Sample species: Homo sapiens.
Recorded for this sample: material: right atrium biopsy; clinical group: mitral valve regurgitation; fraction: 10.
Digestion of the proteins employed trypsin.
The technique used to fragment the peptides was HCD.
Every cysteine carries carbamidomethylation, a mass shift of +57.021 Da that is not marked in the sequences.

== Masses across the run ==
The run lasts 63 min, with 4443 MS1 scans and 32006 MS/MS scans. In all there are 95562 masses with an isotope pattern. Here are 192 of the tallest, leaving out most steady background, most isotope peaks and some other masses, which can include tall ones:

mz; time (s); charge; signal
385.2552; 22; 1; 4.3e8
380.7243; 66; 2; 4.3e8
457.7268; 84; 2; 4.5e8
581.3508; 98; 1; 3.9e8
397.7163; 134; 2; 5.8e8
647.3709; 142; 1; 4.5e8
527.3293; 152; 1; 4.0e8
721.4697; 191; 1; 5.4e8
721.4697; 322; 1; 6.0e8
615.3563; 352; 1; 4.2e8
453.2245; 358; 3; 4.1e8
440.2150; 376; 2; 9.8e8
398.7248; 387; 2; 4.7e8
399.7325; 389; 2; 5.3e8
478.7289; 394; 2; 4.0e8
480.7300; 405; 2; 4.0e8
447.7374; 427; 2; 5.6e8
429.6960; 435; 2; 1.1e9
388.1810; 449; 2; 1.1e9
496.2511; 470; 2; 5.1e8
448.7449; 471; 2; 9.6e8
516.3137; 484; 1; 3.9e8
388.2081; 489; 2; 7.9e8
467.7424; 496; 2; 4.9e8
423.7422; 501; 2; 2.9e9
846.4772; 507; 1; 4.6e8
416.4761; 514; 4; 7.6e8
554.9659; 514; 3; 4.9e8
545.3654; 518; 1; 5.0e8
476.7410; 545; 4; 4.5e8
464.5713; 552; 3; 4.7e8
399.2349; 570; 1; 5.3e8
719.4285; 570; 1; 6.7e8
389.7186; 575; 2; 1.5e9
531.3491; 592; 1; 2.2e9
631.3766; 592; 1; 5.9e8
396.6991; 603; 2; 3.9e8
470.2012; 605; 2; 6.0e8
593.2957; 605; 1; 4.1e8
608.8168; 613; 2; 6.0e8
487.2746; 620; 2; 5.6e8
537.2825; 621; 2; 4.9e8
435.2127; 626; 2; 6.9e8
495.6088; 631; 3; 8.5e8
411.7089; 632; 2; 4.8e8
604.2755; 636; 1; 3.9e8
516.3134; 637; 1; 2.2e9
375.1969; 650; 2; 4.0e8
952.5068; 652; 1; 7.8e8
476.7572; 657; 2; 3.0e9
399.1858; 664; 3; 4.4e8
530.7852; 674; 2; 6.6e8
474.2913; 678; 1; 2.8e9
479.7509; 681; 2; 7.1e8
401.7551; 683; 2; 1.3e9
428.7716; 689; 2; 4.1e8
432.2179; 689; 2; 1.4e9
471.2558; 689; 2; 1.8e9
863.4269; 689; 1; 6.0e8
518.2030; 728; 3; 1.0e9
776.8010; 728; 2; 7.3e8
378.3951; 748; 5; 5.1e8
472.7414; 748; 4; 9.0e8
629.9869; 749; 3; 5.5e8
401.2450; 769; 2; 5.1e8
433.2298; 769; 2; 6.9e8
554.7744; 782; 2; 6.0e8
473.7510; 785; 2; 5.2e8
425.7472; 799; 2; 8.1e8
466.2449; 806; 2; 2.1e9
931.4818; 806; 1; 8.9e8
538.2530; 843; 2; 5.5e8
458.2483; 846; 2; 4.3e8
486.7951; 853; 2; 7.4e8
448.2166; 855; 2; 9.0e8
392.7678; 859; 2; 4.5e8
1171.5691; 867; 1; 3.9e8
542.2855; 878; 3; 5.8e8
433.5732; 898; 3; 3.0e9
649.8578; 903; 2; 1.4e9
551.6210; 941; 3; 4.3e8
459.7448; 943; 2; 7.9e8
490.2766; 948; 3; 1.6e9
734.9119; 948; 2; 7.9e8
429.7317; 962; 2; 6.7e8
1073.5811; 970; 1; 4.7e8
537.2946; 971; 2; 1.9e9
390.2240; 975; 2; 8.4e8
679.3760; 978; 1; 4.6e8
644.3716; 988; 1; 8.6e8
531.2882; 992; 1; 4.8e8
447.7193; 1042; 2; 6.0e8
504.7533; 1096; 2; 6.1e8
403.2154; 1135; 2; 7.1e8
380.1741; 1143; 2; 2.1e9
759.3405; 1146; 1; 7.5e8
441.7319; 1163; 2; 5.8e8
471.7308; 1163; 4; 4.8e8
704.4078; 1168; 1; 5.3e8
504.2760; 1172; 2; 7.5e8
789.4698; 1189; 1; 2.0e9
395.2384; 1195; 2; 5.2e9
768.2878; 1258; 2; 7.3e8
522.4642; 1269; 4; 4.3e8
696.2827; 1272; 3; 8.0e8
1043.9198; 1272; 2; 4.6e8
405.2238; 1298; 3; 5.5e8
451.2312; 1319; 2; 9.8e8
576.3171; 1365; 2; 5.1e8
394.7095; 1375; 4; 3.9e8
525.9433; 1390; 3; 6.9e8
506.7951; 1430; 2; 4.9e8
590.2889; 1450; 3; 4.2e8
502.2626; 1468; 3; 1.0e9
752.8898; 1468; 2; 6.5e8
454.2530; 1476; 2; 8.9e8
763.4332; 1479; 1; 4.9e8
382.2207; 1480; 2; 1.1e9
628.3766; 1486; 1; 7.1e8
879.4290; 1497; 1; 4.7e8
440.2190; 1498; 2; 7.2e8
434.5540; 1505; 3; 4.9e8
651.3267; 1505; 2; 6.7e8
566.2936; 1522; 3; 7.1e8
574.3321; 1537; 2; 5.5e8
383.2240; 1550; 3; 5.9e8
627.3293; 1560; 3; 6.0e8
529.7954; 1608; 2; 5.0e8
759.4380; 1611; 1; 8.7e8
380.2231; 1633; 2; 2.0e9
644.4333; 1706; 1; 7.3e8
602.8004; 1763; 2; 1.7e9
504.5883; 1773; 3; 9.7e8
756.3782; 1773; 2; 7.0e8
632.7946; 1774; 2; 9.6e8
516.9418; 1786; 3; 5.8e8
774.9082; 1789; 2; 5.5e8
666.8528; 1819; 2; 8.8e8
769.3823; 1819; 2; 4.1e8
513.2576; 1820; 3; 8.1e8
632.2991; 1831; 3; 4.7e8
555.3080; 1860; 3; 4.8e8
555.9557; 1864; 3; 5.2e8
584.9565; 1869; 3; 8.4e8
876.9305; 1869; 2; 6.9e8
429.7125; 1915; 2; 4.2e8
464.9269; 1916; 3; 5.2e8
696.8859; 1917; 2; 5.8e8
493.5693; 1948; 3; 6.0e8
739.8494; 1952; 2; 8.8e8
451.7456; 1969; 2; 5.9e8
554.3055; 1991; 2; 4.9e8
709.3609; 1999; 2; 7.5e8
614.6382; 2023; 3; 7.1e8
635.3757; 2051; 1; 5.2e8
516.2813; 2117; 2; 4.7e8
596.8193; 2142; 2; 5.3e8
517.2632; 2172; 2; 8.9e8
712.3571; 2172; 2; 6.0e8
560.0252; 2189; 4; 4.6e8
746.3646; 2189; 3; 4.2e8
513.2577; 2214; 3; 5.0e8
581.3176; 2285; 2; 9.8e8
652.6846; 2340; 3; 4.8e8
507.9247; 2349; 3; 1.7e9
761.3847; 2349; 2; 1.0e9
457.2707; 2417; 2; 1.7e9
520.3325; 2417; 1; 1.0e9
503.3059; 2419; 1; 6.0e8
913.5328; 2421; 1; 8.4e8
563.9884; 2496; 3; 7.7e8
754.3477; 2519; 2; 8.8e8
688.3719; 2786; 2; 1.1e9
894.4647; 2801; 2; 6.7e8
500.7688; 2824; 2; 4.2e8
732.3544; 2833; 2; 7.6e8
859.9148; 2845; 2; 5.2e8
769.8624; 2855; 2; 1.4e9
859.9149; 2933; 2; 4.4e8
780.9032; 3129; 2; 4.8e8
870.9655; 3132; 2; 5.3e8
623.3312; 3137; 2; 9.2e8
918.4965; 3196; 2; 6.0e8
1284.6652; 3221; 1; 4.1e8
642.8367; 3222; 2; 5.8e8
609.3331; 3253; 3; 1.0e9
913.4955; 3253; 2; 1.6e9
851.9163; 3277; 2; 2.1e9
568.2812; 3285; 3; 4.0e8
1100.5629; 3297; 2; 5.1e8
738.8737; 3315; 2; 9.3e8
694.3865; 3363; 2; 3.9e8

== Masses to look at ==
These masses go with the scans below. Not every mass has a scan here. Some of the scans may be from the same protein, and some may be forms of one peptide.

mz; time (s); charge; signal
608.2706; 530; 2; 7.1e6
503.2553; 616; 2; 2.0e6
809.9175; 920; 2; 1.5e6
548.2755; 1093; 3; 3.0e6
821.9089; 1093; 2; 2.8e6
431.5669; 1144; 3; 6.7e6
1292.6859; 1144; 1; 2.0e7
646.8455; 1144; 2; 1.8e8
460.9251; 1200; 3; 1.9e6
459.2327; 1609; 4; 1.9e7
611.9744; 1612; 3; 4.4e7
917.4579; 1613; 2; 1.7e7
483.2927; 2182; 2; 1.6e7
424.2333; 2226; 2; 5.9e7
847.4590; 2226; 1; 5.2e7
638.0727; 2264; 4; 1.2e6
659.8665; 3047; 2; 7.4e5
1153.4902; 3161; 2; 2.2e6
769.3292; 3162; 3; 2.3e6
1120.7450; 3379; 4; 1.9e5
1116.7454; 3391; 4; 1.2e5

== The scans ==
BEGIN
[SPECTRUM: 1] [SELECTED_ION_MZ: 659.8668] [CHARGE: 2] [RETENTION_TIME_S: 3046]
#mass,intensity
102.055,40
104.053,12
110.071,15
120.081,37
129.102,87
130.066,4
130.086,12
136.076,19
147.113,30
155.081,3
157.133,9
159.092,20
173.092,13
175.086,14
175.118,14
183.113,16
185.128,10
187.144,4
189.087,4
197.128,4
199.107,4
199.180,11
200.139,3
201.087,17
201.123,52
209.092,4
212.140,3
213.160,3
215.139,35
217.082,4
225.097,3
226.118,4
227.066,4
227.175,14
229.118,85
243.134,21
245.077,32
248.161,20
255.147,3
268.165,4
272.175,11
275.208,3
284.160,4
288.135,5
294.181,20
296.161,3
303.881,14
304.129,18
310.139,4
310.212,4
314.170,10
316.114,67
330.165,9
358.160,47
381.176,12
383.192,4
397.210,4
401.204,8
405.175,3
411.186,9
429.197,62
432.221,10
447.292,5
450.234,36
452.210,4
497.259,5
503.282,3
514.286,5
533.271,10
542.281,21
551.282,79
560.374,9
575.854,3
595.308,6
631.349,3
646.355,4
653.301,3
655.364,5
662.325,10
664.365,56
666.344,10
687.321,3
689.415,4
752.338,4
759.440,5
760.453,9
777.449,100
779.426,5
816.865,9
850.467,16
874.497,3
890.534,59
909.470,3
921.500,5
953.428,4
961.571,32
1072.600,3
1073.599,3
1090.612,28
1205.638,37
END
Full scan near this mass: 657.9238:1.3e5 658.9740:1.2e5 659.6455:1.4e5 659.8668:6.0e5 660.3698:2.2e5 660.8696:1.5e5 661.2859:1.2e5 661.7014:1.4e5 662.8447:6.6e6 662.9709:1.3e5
Call: IDEAILITW[Oxidation]TK
Probability correct: 90%
Protein: Hexokinase-1 (HK1, P19367)
Fragment ions: 102.055 Imm-E; 129.102 y(1)-H2O; 130.086 y(1)-NH3; 147.113 y(1); 157.133 internal AI-CO; 159.092 Imm-W; 173.092 internal EA-CO; 185.128 internal AI; 187.144 internal IT-CO; 197.128 internal IT-H2O; 199.180 internal IL-CO; 201.087 internal EA; 201.123 a(2); 215.139 internal IT; 217.082 internal DE-CO; 227.066 internal DE-H2O; 227.175 internal IL; 229.118 b(2); 245.077 internal DE; 248.161 y(2); 296.161 internal EAI-H2O; 304.129 internal TW[Oxidation]; 314.170 internal EAI; 316.114 internal DEA; 330.165 a(3); 358.160 b(3); 401.204 a(4); 405.175 internal TW[Oxidation]T; 411.186 b(4)-H2O; 429.197 b(4); 432.221 y(3)-H2O; 450.234 y(3); 514.286 a(5); 533.271 y(4)-H2O; 542.281 b(5); 551.282 y(4); 646.355 y(5)-H2O; 655.364 b(6); 664.365 y(5); 759.440 y(6)-H2O; 777.449 y(6); 890.534 y(7); 961.571 y(8); 1072.600 y(9)-H2O; 1073.599 y(9)-H2O 13C; 1090.612 y(9); 1205.638 y(10)

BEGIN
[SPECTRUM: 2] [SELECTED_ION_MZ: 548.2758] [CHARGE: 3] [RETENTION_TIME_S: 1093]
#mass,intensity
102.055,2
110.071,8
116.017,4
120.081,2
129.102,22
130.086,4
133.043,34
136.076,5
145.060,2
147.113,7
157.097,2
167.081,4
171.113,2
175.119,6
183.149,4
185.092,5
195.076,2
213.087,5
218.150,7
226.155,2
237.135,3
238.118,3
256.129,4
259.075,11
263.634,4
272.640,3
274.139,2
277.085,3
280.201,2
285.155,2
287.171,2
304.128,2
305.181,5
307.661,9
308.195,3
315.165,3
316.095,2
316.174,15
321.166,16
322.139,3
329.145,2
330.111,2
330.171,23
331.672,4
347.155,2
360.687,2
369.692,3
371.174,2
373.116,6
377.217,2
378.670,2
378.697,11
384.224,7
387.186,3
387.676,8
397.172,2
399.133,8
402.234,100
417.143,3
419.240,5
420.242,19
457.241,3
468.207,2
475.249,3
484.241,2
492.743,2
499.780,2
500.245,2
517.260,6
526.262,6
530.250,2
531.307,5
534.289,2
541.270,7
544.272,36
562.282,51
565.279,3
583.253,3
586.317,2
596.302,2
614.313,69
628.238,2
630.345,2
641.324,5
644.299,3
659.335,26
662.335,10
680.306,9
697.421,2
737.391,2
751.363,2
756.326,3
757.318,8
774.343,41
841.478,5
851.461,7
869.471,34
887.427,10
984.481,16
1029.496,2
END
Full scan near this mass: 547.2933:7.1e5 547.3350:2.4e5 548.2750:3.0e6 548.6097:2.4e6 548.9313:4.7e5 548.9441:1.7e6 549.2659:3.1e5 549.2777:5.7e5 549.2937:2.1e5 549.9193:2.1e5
Call: KSSATSPPICPDPSAK
Probability correct: 99%
Protein: Nascent polypeptide-associated complex subunit alpha, muscle-specific form (NACA, E9PAV3)
Fragment ions: 129.102 y(1)-H2O; 130.086 y(1)-NH3; 133.043 Imm-C(cam); 147.113 y(1); 157.097 internal SP-CO; 167.081 internal SP-H2O; 185.092 internal SP; 213.087 internal PD; 218.150 y(2); 238.118 internal PSA-H2O; 256.129 internal PSA; 272.640 b(6)-H2O(2+); 285.155 b(3)-H2O; 287.171 y(3)-H2O; 305.181 y(3); 307.661 y(6)(2+); 308.195 internal PPI; 321.166 b(7)-H2O(2+); 330.171 b(7)(2+); 347.155 internal SSAT; 369.692 b(8)-H2O(2+); 371.174 internal PIC; 373.116 internal CPD; 378.670 y(7)-H2O(2+); 378.697 b(8)(2+); 384.224 y(4)-H2O; 387.676 y(7)(2+); 397.172 internal PDPS; 402.234 y(4); 457.241 b(5)-H2O; 468.207 internal PDPSA; 475.249 b(5); 492.743 y(9)(2+); 517.260 y(5); 534.289 a(6); 541.270 y(10)(2+); 544.272 b(6)-H2O; 562.282 b(6); 565.279 internal PPICP; 583.253 internal PICPD; 596.302 y(6)-H2O; 614.313 y(6); 641.324 b(7)-H2O; 659.335 b(7); 680.306 internal PPICPD; 756.326 y(7)-H2O; 757.318 y(7)-NH3; 774.343 y(7); 841.478 a(9); 851.461 b(9)-H2O; 869.471 b(9); 887.427 y(8); 984.481 y(9); 1029.496 b(10)

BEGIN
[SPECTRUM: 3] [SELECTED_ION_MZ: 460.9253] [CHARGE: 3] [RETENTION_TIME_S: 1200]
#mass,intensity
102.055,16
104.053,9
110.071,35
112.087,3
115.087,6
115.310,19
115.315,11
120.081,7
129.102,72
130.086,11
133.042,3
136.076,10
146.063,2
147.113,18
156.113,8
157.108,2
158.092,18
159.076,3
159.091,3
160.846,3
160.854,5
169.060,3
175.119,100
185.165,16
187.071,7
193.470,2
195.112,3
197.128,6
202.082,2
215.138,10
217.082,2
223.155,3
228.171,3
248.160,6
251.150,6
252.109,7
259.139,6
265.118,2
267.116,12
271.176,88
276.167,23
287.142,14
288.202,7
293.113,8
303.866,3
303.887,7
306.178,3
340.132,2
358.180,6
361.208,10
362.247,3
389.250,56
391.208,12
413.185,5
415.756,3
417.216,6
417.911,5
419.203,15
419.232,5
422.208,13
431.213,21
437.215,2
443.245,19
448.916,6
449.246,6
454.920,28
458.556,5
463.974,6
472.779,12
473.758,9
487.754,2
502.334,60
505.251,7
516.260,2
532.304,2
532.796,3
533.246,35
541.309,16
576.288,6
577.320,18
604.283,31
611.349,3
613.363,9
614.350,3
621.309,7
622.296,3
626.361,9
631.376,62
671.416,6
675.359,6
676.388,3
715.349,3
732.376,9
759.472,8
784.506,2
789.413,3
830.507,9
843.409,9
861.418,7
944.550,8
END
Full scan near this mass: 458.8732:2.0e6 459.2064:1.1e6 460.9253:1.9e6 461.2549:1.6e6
Call: EGLHNAKEILTR
Probability correct: 99%
Protein: Hexokinase-1 (HK1, P19367)
Fragment ions: 102.055 a(1); 110.071 Imm-H; 112.087 Imm-R-NH3; 157.108 y(1)-H2O; 158.092 y(1)-NH3; 159.076 a(2); 169.060 b(2)-H2O; 175.119 y(1); 187.071 b(2); 197.128 internal LT-H2O; 215.138 internal LT; 223.155 internal LH-CO; 251.150 internal LH; 252.109 internal HN; 259.139 y(2)-NH3; 276.167 y(2); 361.208 y(9)(3+); 389.250 y(3); 415.756 y(7)(2+); 417.911 y(11)(3+); 419.203 b(4)-H2O; 431.213 b(8)-H2O(2+); 437.215 b(4); 454.920 precursor-H2O(3+); 472.779 y(8)(2+); 487.754 b(9)-H2O(2+); 502.334 y(4); 532.304 y(9)-H2O(2+); 532.796 y(9)-NH3(2+); 533.246 b(5)-H2O; 541.309 y(9)(2+); 604.283 b(6)-H2O; 613.363 y(5)-H2O; 614.350 y(5)-NH3; 622.296 b(6); 626.361 y(11)(2+); 631.376 y(5); 732.376 b(7)-H2O; 759.472 y(6); 830.507 y(7); 861.418 b(8)-H2O; 944.550 y(8)

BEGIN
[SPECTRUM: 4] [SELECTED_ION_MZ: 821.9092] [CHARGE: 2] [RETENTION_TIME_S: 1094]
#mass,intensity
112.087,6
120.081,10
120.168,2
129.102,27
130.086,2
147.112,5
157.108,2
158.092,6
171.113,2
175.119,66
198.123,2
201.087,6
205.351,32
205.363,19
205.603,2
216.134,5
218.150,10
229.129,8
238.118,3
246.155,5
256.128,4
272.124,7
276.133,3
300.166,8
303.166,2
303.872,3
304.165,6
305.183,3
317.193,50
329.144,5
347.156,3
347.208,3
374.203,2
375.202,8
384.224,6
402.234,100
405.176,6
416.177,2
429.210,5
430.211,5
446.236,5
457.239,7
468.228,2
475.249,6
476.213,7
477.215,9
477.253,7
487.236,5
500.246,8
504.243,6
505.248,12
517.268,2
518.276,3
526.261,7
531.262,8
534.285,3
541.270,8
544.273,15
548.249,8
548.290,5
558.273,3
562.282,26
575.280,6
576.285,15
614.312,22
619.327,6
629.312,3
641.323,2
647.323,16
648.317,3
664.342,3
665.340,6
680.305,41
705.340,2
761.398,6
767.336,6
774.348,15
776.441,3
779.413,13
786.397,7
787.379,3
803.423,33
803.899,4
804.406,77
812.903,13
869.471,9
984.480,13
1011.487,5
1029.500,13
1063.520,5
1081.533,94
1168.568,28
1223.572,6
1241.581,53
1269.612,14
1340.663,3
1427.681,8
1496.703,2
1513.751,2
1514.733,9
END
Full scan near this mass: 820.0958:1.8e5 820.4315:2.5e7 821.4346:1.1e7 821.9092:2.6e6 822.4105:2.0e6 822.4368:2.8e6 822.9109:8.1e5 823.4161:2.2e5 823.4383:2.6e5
The same neutral mass as scan 2, at another charge and at about the same time. Recurring here: scan 2's y(1), y(2), y(3), y(4), y(6), y(7), y(9) and y(10)(2+).
Call: KSSATSPPICPDPSAK
Probability correct: 99%
Protein: Nascent polypeptide-associated complex subunit alpha, muscle-specific form (NACA, E9PAV3)
Fragment ions: 129.102 y(1)-H2O; 130.086 y(1)-NH3; 147.112 y(1); 198.123 b(2)-H2O; 216.134 b(2); 218.150 y(2); 238.118 internal PSA-H2O; 256.128 internal PSA; 303.166 b(3); 305.183 y(3); 347.156 internal SSAT; 374.203 b(4); 384.224 y(4)-H2O; 402.234 y(4); 457.239 b(5)-H2O; 468.228 internal PPIC; 475.249 b(5); 534.285 a(6); 541.270 y(10)(2+); 544.273 b(6)-H2O; 562.282 b(6); 614.312 y(6); 641.323 b(7)-H2O; 680.305 internal PPICPD; 705.340 y(14)-H2O(2+); 774.348 y(7); 812.903 precursor-H2O(2+); 869.471 b(9); 984.480 y(9); 1011.487 b(10)-H2O; 1029.500 b(10); 1063.520 y(10)-H2O; 1081.533 y(10); 1168.568 y(11); 1223.572 b(12)-H2O; 1241.581 b(12); 1269.612 y(12); 1427.681 y(14); 1496.703 b(15)

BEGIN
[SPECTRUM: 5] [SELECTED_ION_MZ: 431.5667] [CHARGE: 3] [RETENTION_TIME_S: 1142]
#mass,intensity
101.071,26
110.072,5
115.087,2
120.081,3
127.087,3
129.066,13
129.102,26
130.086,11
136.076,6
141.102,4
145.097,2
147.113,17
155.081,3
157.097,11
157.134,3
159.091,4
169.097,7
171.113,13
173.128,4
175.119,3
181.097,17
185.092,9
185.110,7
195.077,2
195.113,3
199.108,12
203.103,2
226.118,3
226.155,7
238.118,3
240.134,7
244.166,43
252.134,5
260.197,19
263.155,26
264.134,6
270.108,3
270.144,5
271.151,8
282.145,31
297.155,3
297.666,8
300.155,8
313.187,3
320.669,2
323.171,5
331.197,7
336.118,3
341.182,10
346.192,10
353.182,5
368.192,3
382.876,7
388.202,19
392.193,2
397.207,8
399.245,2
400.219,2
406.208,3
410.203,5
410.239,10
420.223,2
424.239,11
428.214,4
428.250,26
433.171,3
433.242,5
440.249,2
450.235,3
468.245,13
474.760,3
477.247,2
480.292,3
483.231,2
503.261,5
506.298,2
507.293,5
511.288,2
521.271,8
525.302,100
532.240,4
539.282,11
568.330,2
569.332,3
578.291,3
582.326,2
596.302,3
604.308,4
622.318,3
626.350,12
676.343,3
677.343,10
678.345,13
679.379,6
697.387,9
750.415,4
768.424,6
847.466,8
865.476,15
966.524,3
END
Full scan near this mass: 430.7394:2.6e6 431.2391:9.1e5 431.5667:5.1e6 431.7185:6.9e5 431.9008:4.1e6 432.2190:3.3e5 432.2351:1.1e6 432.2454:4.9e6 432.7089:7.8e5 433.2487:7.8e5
Call: GAPTTPAATPPSPK
Probability correct: 99%
Protein: Nascent polypeptide-associated complex subunit alpha, muscle-specific form (NACA, E9PAV3)
Fragment ions: 101.071 a(2); 129.066 b(2); 129.102 y(1)-H2O; 130.086 y(1)-NH3; 141.102 internal AP-CO; 147.113 y(1); 157.097 y(3)-H2O(2+); 169.097 internal AP; 171.113 internal PT-CO; 181.097 internal PT-H2O; 185.092 internal PS; 195.113 internal PP; 199.108 internal PT; 203.103 internal TT; 226.118 b(3); 226.155 y(2)-H2O; 240.134 internal PAA; 244.166 y(2); 252.134 internal APT-H2O; 263.155 y(5)(2+); 264.134 internal PPS-H2O; 270.144 internal APT; 282.145 internal PPS; 300.155 internal PTT; 313.187 y(3)-H2O; 331.197 y(3); 341.182 internal TPAA; 397.207 internal PTTP; 400.219 a(5); 410.203 b(5)-H2O; 410.239 y(4)-H2O; 424.239 y(9)-H2O(2+); 428.214 b(5); 428.250 y(4); 433.242 y(9)(2+); 468.245 internal PTTPA; 474.760 y(10)-H2O(2+); 507.293 y(5)-H2O; 525.302 y(5); 539.282 internal PTTPAA; 578.291 b(7)-H2O; 596.302 b(7); 626.350 y(6); 679.379 y(7)-H2O; 697.387 y(7); 750.415 y(8)-H2O; 768.424 y(8); 847.466 y(9)-H2O; 865.476 y(9); 966.524 y(10)

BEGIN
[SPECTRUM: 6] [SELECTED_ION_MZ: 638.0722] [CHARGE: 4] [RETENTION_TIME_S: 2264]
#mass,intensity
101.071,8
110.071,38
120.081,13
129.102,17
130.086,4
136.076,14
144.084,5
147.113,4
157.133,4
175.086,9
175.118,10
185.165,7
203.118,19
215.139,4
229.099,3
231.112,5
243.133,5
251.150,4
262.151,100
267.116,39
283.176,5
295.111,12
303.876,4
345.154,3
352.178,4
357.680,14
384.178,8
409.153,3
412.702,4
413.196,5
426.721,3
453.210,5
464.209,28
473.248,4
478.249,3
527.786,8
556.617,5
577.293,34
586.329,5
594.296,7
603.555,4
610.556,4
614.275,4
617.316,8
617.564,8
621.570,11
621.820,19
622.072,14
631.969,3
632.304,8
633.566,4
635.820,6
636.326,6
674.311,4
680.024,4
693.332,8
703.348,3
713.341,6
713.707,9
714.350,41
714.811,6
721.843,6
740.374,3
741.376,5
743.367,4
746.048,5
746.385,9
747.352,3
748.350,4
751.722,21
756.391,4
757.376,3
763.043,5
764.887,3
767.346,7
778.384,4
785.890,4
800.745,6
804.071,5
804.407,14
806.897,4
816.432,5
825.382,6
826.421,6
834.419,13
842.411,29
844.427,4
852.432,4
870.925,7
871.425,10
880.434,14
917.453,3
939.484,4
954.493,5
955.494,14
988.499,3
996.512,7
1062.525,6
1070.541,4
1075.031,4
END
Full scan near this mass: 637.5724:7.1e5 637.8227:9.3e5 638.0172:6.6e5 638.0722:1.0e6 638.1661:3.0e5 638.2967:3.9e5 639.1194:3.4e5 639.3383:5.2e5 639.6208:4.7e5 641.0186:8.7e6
Call: M[Oxidation]FNTTRIPGKDTDVLQHLSDSR at M+2
Probability correct: 99%
Protein: Carnitine O-palmitoyltransferase 1, muscle isoform (CPT1B, Q92523)
Fragment ions: 101.071 Imm-Q; 110.071 Imm-H; 120.081 Imm-F; 175.118 y(1); 231.112 b(2)-CH4SO; 251.150 internal HL; 262.151 y(2); 267.116 a(2); 283.176 internal PGK; 295.111 b(2); 345.154 b(3)-CH4SO; 357.680 y(6)(2+); 384.178 b(6)(2+); 409.153 b(3); 412.702 y(7)-H2O(2+); 413.196 y(7)-NH3(2+); 453.210 internal HLSD; 464.209 y(4); 473.248 internal NTTR; 478.249 y(8)(2+); 527.786 y(9)(2+); 556.617 y(15)(3+); 577.293 y(5); 614.275 internal PGKDTD; 621.570 precursor-CH4SO(4+); 621.820 precursor-CH4SO(4+) 13C; 622.072 precursor-CH4SO(4+) 13C2; 635.820 y(11)(2+); 636.326 y(11)(2+) 13C; 680.024 y(18)(3+); 693.332 y(12)(2+); 703.348 b(6)-CH4SO; 713.707 y(19)(3+); 714.350 y(6); 747.352 b(13)(2+); 751.722 y(20)(3+); 757.376 y(13)(2+); 767.346 b(6); 785.890 y(14)(2+); 800.745 y(21)(3+); 816.432 b(7)-CH4SO; 825.382 y(7)-NH3; 834.419 y(15)(2+); 842.411 y(7); 844.427 b(15)-H2O(2+); 852.432 a(7); 880.434 b(7); 917.453 b(16)(2+); 955.494 y(8)

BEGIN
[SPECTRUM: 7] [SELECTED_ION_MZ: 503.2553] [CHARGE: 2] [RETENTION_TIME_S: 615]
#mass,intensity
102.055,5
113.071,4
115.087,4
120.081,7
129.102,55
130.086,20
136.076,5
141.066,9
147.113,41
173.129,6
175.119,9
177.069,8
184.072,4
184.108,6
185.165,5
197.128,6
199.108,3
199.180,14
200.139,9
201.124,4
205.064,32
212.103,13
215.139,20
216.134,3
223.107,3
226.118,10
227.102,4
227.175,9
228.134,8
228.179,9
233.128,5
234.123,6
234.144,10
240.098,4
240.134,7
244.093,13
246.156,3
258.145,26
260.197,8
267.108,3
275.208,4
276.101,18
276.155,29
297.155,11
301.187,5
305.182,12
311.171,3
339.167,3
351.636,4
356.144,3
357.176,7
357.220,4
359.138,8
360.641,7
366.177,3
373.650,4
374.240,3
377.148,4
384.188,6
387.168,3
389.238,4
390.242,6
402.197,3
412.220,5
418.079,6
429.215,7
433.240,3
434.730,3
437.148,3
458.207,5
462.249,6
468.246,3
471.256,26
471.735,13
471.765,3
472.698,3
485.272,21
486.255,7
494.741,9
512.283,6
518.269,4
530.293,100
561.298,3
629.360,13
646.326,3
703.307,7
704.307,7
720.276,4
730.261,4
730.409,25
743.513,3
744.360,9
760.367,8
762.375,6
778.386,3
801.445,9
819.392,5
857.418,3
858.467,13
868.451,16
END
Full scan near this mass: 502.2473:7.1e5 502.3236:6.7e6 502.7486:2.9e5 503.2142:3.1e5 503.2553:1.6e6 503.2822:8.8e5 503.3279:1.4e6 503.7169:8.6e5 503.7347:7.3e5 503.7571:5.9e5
Call: M[Oxidation]GATVPQASK
Probability correct: 99%
Protein: Nascent polypeptide-associated complex subunit alpha, muscle-specific form (NACA, E9PAV3)
Fragment ions: 129.102 y(1)-H2O; 130.086 y(1)-NH3; 141.066 b(2)-CH4SO; 147.113 y(1); 177.069 a(2); 205.064 b(2); 212.103 b(3)-CH4SO; 216.134 y(2)-H2O; 234.144 y(2); 276.101 b(3); 297.155 internal PQA; 305.182 y(3); 359.138 b(4)-H2O; 377.148 b(4); 384.188 internal PQAS; 412.220 b(5)-CH4SO; 433.240 y(4); 458.207 b(5)-H2O; 471.256 precursor-CH4SO(2+); 494.741 precursor-NH3(2+); 512.283 y(5)-H2O; 530.293 y(5); 629.360 y(6); 730.409 y(7); 801.445 y(8); 858.467 y(9)

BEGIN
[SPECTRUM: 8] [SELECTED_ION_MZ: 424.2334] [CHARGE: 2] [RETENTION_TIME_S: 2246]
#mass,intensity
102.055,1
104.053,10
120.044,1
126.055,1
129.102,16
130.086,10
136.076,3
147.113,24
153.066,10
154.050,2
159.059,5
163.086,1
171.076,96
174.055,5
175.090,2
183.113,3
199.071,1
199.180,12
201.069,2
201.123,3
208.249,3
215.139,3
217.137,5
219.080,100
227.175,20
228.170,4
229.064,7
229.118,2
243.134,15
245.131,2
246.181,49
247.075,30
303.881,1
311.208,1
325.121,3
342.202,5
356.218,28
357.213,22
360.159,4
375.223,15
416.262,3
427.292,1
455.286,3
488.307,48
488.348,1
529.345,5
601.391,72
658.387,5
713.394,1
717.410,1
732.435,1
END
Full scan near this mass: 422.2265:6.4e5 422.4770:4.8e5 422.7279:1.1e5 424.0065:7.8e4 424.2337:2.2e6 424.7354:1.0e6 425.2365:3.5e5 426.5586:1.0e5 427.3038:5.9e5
Call: DMLLEVK
Probability correct: 99%
Protein: Hexokinase-1 (HK1, P19367)
Fragment ions: 102.055 Imm-E; 104.053 Imm-M; 129.102 y(1)-H2O; 130.086 y(1)-NH3; 147.113 y(1); 199.180 internal LL-CO; 201.123 internal EV-CO; 215.139 internal LE-CO; 217.137 internal ML-CO; 219.080 a(2); 227.175 internal LL; 228.170 y(2)-H2O; 229.064 b(2)-H2O; 229.118 internal EV; 243.134 internal LE; 245.131 internal ML; 246.181 y(2); 247.075 b(2); 342.202 internal LEV; 356.218 internal LLE; 357.213 y(3)-H2O; 360.159 b(3); 375.223 y(3); 455.286 internal LLEV; 488.307 y(4); 601.391 y(5); 732.435 y(6)

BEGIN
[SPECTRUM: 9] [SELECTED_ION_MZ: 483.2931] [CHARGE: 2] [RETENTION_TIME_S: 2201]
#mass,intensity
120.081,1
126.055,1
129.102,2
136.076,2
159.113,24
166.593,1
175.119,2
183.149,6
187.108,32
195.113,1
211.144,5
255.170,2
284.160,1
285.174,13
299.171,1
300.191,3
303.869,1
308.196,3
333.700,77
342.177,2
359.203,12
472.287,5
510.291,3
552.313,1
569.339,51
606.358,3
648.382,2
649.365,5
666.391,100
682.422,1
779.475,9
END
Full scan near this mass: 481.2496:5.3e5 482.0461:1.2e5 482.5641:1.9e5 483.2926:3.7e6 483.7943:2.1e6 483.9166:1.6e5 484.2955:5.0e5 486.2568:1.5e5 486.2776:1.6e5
Call: SVIPPLPSR
Probability correct: 99%
Protein: Nascent polypeptide-associated complex subunit alpha, muscle-specific form (NACA, E9PAV3)
Fragment ions: 159.113 a(2); 175.119 y(1); 183.149 internal IP-CO; 187.108 b(2); 195.113 internal PP; 211.144 internal IP; 285.174 y(5)(2+); 300.191 b(3); 308.196 internal IPP; 333.700 y(6)(2+); 342.177 y(3)-NH3; 359.203 y(3); 472.287 y(4); 552.313 y(5)-NH3; 569.339 y(5); 648.382 y(6)-H2O; 649.365 y(6)-NH3; 666.391 y(6); 779.475 y(7)

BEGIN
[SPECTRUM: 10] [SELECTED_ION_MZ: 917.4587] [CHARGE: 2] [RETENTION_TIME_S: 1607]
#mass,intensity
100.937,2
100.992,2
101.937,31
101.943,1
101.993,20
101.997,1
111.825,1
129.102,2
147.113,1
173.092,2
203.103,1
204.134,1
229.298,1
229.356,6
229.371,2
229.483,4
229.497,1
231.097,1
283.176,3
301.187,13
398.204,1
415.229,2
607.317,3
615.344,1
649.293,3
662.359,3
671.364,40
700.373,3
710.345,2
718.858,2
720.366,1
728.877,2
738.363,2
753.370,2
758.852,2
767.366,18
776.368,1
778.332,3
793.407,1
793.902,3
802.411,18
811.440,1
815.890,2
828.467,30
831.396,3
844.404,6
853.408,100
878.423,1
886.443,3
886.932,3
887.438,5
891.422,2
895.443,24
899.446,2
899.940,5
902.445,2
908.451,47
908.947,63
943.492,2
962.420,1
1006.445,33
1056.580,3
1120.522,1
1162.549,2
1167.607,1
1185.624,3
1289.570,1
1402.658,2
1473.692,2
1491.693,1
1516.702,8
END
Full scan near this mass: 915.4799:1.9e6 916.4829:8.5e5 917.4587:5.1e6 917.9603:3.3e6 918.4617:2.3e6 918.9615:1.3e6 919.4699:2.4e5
Call: TEFDREIDRGSLNPGK
Probability correct: 99%
Protein: Hexokinase-1 (HK1, P19367)
Fragment ions: 129.102 y(1)-H2O; 147.113 y(1); 203.103 a(2); 204.134 y(2); 231.097 b(2); 283.176 y(3)-H2O; 301.187 y(3); 398.204 y(4)-NH3; 415.229 y(4); 615.344 y(6); 649.293 b(5); 662.359 y(12)-H2O(2+); 671.364 y(12)(2+); 710.345 b(12)(2+); 720.366 y(13)-NH3(2+); 728.877 y(13)(2+); 758.852 b(13)-NH3(2+); 767.366 b(13)(2+); 778.332 b(6); 793.407 y(14)-H2O(2+); 793.902 y(14)-NH3(2+); 802.411 y(14)(2+); 811.440 y(8)-NH3; 815.890 b(14)(2+); 828.467 y(8); 844.404 b(15)(2+); 891.422 b(7); 908.451 precursor-H2O(2+); 908.947 precursor-NH3(2+); 943.492 y(9); 1006.445 b(8); 1056.580 y(10); 1162.549 b(9); 1167.607 y(11)-H2O; 1185.624 y(11); 1289.570 b(11)-NH3; 1402.658 b(12)-NH3; 1516.702 b(13)-NH3

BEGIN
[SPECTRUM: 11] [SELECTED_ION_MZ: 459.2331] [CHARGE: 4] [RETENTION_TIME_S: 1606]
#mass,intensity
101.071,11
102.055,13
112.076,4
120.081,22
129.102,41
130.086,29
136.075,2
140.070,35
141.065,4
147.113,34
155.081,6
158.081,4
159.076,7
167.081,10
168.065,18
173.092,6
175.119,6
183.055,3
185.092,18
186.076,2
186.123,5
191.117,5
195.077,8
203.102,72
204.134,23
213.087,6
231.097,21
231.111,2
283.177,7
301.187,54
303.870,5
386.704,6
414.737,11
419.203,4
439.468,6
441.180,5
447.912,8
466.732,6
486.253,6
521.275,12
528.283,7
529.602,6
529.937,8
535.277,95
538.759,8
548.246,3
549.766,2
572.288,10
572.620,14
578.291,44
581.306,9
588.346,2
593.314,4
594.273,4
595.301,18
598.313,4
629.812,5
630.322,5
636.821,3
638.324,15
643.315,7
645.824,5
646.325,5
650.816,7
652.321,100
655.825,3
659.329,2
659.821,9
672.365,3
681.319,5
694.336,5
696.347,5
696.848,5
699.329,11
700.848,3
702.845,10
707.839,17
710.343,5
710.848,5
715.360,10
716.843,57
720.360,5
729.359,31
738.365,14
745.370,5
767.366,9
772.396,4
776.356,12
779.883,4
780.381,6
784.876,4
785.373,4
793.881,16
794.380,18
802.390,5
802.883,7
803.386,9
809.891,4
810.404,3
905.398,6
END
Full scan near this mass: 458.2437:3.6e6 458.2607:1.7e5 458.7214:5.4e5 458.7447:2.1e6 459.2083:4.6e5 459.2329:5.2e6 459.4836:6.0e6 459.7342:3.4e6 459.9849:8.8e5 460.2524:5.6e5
Same neutral mass as scan 10, in a different charge state and at about the same time. The peaks in common include that scan's b(2), b(12)(2+), b(13)(2+), y(1), y(2) and y(3).
Call: TEFDREIDRGSLNPGK
Probability correct: 99%
Protein: Hexokinase-1 (HK1, P19367)
Fragment ions: 102.055 Imm-E; 120.081 Imm-F; 129.102 y(1)-H2O; 130.086 y(1)-NH3; 147.113 y(1); 186.123 y(2)-H2O; 203.102 a(2); 204.134 y(2); 213.087 b(2)-H2O; 231.097 b(2); 283.177 y(3)-H2O; 301.187 y(3); 414.737 y(8)(2+); 419.203 internal FDR; 447.912 y(12)(3+); 486.253 y(13)(3+); 535.277 y(14)(3+); 548.246 internal EFDR; 578.291 y(15)(3+); 593.314 y(11)(2+); 598.313 y(6)-NH3; 672.365 y(7); 710.343 b(12)(2+); 710.848 b(12)(2+) 13C; 720.360 y(13)-NH3(2+); 767.366 b(13)(2+)

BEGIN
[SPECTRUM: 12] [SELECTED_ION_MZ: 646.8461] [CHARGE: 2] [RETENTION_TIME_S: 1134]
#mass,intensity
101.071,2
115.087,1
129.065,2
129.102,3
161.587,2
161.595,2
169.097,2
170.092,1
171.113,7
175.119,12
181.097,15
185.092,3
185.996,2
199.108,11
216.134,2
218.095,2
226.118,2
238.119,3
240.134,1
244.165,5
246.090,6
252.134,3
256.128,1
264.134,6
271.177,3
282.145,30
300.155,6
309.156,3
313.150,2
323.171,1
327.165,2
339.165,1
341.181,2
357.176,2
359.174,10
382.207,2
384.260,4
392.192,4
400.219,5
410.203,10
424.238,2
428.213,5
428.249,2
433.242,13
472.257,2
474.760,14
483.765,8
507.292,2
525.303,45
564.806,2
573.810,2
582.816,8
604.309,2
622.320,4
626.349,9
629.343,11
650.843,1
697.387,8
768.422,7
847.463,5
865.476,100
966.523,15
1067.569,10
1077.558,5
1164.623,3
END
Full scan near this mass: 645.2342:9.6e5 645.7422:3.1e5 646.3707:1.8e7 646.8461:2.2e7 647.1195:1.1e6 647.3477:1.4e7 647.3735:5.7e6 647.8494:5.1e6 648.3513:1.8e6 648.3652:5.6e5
Same neutral mass as scan 5, at another charge and at about the same time. Recurring here: scan 5's y(4), y(5), y(6), y(7), y(8), y(9), y(9)(2+) and y(10).
Call: GAPTTPAATPPSPK
Probability correct: 99%
Protein: Nascent polypeptide-associated complex subunit alpha, muscle-specific form (NACA, E9PAV3)
Fragment ions: 101.071 a(2); 129.065 b(2); 129.102 y(1)-H2O; 169.097 internal AP; 171.113 internal PT-CO; 181.097 internal PT-H2O; 185.092 internal PS; 199.108 internal PT; 226.118 b(3); 240.134 internal PAA; 244.165 y(2); 264.134 internal PPS-H2O; 282.145 internal PPS; 300.155 internal PTT; 309.156 b(4)-H2O; 327.165 b(4); 341.181 internal TPAA; 400.219 a(5); 410.203 b(5)-H2O; 424.238 y(9)-H2O(2+); 428.213 b(5); 428.249 y(4); 433.242 y(9)(2+); 474.760 y(10)-H2O(2+); 483.765 y(10)(2+); 507.292 y(5)-H2O; 525.303 y(5); 573.810 y(12)-H2O(2+); 582.816 y(12)(2+); 626.349 y(6); 697.387 y(7); 768.422 y(8); 847.463 y(9)-H2O; 865.476 y(9); 966.523 y(10); 1067.569 y(11); 1164.623 y(12)

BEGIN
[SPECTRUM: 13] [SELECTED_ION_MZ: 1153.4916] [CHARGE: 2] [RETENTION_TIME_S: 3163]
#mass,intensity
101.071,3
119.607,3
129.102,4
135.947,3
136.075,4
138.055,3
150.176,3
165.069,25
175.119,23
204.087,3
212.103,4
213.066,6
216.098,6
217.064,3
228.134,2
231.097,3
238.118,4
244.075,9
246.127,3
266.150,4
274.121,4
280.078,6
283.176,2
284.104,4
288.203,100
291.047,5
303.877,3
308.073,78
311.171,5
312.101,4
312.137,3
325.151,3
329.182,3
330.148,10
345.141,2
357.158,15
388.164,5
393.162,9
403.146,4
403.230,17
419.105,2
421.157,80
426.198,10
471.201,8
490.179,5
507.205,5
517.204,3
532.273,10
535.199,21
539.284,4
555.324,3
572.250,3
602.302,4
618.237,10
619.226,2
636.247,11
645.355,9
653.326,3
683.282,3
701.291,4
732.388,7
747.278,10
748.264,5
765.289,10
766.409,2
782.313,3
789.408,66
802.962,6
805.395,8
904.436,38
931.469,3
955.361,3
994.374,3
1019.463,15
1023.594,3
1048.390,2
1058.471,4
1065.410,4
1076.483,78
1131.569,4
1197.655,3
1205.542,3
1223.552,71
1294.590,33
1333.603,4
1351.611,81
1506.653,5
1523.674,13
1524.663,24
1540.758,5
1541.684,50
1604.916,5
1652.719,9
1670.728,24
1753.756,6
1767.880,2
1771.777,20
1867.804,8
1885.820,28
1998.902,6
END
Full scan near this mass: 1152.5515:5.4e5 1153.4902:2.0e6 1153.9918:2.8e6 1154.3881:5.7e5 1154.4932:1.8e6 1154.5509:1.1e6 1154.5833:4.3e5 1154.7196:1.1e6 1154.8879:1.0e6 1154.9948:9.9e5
Call: M[Oxidation]CINTEW[Trp->Kynurenin]GAFGDDGSLEDIR
Probability correct: 90%
Protein: Hexokinase-1 (HK1, P19367)
Fragment ions: 175.119 y(1); 216.098 internal NT; 228.134 internal IN; 231.097 internal TE; 244.075 b(2)-CH4SO; 246.127 internal CI-CO; 274.121 internal CI; 280.078 a(2); 288.203 y(2); 308.073 b(2); 311.171 internal INT-H2O; 329.182 internal INT; 345.141 internal NTE; 357.158 b(3)-CH4SO; 388.164 internal CIN; 393.162 a(3); 403.146 b(3)-H2O; 403.230 y(3); 421.157 b(3); 471.201 b(4)-CH4SO; 507.205 a(4); 532.273 y(4); 535.199 b(4); 572.250 b(5)-CH4SO; 618.237 b(5)-H2O; 619.226 b(5)-NH3; 636.247 b(5); 645.355 y(5); 701.291 b(6)-CH4SO; 732.388 y(6); 747.278 b(6)-H2O; 748.264 b(6)-NH3; 765.289 b(6); 789.408 y(7); 904.436 y(8); 955.361 b(7); 994.374 b(8)-H2O; 1019.463 y(9); 1058.471 y(10)-H2O; 1065.410 b(9)-H2O; 1076.483 y(10); 1205.542 y(11)-H2O; 1223.552 y(11); 1294.590 y(12); 1333.603 y(13)-H2O; 1351.611 y(13); 1523.674 y(14)-H2O; 1524.663 y(14)-NH3; 1541.684 y(14); 1652.719 y(15)-H2O; 1670.728 y(15); 1753.756 y(16)-H2O; 1771.777 y(16); 1867.804 y(17)-H2O; 1885.820 y(17); 1998.902 y(18)

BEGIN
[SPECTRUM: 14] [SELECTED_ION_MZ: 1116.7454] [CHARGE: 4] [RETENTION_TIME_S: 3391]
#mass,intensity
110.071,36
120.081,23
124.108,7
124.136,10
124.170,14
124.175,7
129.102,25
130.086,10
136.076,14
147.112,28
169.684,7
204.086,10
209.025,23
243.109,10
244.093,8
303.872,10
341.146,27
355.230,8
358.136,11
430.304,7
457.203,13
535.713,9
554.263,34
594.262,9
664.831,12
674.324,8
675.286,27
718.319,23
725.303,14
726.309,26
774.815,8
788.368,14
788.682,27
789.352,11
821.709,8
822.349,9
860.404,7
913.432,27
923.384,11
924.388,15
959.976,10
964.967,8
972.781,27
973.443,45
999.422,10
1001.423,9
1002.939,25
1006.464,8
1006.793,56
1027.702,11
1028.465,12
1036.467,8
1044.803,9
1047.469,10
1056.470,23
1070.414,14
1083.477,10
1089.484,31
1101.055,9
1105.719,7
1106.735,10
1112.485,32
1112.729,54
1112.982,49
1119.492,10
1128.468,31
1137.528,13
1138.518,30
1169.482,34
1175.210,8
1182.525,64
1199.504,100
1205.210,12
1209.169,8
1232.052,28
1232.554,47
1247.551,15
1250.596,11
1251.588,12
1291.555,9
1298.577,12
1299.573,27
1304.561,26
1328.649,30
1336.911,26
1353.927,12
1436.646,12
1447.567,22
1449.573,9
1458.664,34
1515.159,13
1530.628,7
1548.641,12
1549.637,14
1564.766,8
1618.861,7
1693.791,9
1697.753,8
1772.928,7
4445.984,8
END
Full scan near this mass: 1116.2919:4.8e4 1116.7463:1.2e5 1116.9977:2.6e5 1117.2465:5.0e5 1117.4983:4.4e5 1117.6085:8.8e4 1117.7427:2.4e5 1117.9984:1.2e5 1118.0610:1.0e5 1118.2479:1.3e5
Call: NQ[Deamidated]NVHMESEVYDTPENIVHGSGSQLFDHVAECLGDFMEK
Probability correct: 35%
Lower-ranked matches: NQN[Deamidated]VHMESEVYDTPENIVHGSGSQLFDHVAECLGDFMEK [30%]; N[Deamidated]QNVHMESEVYDTPENIVHGSGSQLFDHVAECLGDFMEK [30%]
Protein: Hexokinase-1 (HK1, P19367)
Fragment ions for the leading candidate: 110.071 Imm-H; 120.081 Imm-F; 129.102 y(1)-H2O; 130.086 y(1)-NH3; 136.076 Imm-Y; 147.112 y(1); 244.093 b(2); 341.146 internal PEN; 358.136 b(3); 457.203 b(4); 535.713 b(9)(2+); 554.263 y(4); 594.262 b(5); 718.319 y(12)(2+); 725.303 b(6); 726.309 y(6); 774.815 b(13)(2+); 788.682 y(21)(3+); 821.709 y(22)(3+); 972.781 y(26)(3+); 999.422 y(8); 1001.423 b(17)(2+); 1006.464 y(27)(3+); 1044.803 y(28)(3+); 1070.414 b(9); 1112.485 precursor-NH3(4+); 1112.729 precursor-NH3(4+) 13C; 1112.982 precursor-NH3(4+) 13C2; 1119.492 b(19)(2+); 1128.468 y(9); 1169.482 b(10); 1175.210 y(31)(3+); 1182.525 y(21)(2+); 1199.504 y(10); 1232.052 y(22)(2+); 1232.554 y(22)(2+) 13C; 1298.577 y(11); 1447.567 b(12); 1458.664 y(26)(2+); 1515.159 b(27)(2+); 1530.628 b(13)-H2O; 1548.641 b(13); 1549.637 b(13) 13C; 1697.753 y(14)

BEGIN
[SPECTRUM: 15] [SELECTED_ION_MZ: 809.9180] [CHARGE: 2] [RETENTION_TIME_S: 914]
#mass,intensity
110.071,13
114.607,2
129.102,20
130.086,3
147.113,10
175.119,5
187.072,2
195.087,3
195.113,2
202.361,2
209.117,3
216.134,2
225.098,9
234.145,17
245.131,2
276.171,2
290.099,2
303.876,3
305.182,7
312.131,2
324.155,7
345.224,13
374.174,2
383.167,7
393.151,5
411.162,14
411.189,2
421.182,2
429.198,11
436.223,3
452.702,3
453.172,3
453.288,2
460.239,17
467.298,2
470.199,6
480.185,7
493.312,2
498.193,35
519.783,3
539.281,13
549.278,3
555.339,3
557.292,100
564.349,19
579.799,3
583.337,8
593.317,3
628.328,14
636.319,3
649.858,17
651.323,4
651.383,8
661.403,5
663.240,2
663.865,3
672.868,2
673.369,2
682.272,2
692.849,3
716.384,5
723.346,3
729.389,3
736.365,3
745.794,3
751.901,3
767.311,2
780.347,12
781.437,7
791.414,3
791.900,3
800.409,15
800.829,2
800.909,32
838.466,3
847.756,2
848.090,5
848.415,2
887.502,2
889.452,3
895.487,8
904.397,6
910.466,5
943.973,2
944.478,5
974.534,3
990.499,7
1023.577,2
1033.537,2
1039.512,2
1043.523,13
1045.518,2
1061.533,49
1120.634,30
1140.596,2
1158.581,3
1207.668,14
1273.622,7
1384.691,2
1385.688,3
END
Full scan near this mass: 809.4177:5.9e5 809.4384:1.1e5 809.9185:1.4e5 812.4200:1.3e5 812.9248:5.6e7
Call: DASHSPKGPLAPPESK at M+1
Probability correct: 99%
Protein: Nascent polypeptide-associated complex subunit alpha, muscle-specific form (NACA, E9PAV3)
Fragment ions: 110.071 Imm-H; 129.102 y(1)-H2O; 130.086 y(1)-NH3; 147.113 y(1); 187.072 b(2); 195.113 internal PP; 216.134 y(2)-H2O; 225.098 internal SH; 234.145 y(2); 312.131 internal SHS; 324.155 internal PPE; 383.167 a(4); 393.151 b(4)-H2O; 411.162 b(4); 411.189 internal PPES; 460.239 y(4); 470.199 a(5); 480.185 b(5)-H2O; 493.312 internal PKGPL; 498.193 b(5); 539.281 y(5)-H2O; 557.292 y(5); 564.349 internal PKGPLA; 579.799 b(12)(2+); 628.328 y(6); 663.865 y(13)-H2O(2+); 672.868 y(13)(2+); 673.369 y(13)(2+) 13C; 692.849 b(14)(2+); 716.384 y(14)(2+); 723.346 b(7); 736.365 b(15)(2+); 751.901 y(15)(2+); 800.409 precursor-H2O(2+); 800.909 precursor-NH3(2+); 838.466 y(8); 895.487 y(9); 990.499 b(10); 1023.577 y(10); 1033.537 a(11); 1043.523 b(11)-H2O; 1061.533 b(11); 1120.634 y(11); 1158.581 b(12); 1207.668 y(12); 1384.691 b(14); 1385.688 b(14) 13C

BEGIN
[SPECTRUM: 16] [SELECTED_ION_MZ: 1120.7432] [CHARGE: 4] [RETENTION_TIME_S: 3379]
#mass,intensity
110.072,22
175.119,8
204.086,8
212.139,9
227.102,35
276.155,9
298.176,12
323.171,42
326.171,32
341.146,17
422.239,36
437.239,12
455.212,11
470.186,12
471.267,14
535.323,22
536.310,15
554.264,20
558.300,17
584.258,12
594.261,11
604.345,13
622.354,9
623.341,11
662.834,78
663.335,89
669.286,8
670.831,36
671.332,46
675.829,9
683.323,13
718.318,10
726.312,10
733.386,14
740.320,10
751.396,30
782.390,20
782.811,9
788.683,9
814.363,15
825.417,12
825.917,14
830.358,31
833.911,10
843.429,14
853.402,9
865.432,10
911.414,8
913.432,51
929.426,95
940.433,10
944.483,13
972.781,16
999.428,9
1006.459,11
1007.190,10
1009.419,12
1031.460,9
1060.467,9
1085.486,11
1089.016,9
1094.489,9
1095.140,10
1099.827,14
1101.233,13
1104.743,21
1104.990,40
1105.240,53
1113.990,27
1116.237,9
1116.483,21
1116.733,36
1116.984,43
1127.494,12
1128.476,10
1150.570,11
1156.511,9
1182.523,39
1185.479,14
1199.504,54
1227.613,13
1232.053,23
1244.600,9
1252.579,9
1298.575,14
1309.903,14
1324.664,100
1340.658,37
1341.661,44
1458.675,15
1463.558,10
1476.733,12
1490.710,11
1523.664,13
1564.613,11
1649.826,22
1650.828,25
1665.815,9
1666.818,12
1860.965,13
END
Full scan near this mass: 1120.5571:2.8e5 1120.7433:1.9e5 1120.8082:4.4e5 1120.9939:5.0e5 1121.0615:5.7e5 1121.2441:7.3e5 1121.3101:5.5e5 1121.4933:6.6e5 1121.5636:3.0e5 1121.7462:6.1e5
Call: NQN[Deamidated]VHM[Oxidation]ESEVYDTPENIVHGSGSQLFDHVAECLGDFMEK
Probability correct: 35%
Lower-ranked matches: NQ[Deamidated]NVHM[Oxidation]ESEVYDTPENIVHGSGSQLFDHVAECLGDFMEK [30%]; N[Deamidated]QNVHM[Oxidation]ESEVYDTPENIVHGSGSQLFDHVAECLGDFMEK [25%]
Protein: Hexokinase-1 (HK1, P19367)
Fragment ions for the leading candidate: 110.072 Imm-H; 276.155 y(2); 341.146 internal PEN; 470.186 b(8)-H2O(2+); 554.264 y(4); 594.261 b(5); 669.286 y(5); 718.318 y(12)(2+); 726.312 y(6); 782.811 b(13)(2+); 788.683 y(21)(3+); 940.433 y(25)(3+); 972.781 y(26)(3+); 999.428 y(8); 1006.459 y(27)(3+); 1009.419 b(17)(2+); 1031.460 y(36)(4+); 1085.486 y(19)(2+); 1094.489 b(29)(3+); 1104.743 precursor-CH4SO(4+); 1104.990 y(20)-H2O(2+); 1113.990 y(20)(2+); 1116.237 precursor-H2O(4+); 1116.483 precursor-NH3(4+); 1116.733 precursor-NH3(4+) 13C; 1116.984 precursor-NH3(4+) 13C2; 1127.494 b(19)(2+); 1128.476 y(9); 1182.523 y(21)(2+); 1185.479 b(10); 1199.504 y(10); 1232.053 y(22)(2+); 1298.575 y(11); 1458.675 y(26)(2+); 1463.558 b(12); 1564.613 b(13)

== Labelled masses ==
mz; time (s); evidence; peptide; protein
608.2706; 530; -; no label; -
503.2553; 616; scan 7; M[Oxidation]GATVPQASK; NACA
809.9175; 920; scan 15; DASHSPKGPLAPPESK at M+1; NACA
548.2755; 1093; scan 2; KSSATSPPICPDPSAK; NACA
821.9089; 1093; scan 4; KSSATSPPICPDPSAK; NACA
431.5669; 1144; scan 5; GAPTTPAATPPSPK; NACA
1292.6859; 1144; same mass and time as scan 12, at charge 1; GAPTTPAATPPSPK; NACA
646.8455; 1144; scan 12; GAPTTPAATPPSPK; NACA
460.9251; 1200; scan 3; EGLHNAKEILTR; HK1
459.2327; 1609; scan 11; TEFDREIDRGSLNPGK; HK1
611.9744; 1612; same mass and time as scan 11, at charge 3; TEFDREIDRGSLNPGK; HK1
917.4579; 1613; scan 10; TEFDREIDRGSLNPGK; HK1
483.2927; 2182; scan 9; SVIPPLPSR; NACA
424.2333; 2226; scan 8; DMLLEVK; HK1
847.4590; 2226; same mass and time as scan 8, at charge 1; DMLLEVK; HK1
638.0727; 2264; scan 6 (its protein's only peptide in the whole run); M[Oxidation]FNTTRIPGKDTDVLQHLSDSR at M+2; CPT1B (rests on one peptide)
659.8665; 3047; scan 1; IDEAILITW[Oxidation]TK; HK1
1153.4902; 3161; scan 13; M[Oxidation]CINTEW[Trp->Kynurenin]GAFGDDGSLEDIR; HK1
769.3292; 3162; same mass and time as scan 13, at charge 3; M[Oxidation]CINTEW[Trp->Kynurenin]GAFGDDGSLEDIR; HK1
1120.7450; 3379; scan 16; NQN[Deamidated]VHM[Oxidation]ESEVYDTPENIVHGSGSQLFDHVAECLGDFMEK (site uncertain); HK1
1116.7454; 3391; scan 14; NQ[Deamidated]NVHMESEVYDTPENIVHGSGSQLFDHVAECLGDFMEK (site uncertain); HK1

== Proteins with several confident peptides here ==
- Scans 1, 3, 8, 10, 11, 13, 14 and 16: 6 peptides of Hexokinase-1 (HK1, P19367). These scans cover residues 102-140, 163-173, 255-290, 347-358 and 482-488 of its 917 residues.
- Scans 2, 4, 5, 7, 9, 12 and 15: 5 peptides of Nascent polypeptide-associated complex subunit alpha, muscle-specific form (NACA, E9PAV3). These scans cover residues 355-363, 1124-1137, 1661-1670, 1708-1723 and 1753-1768 of its 2078 residues.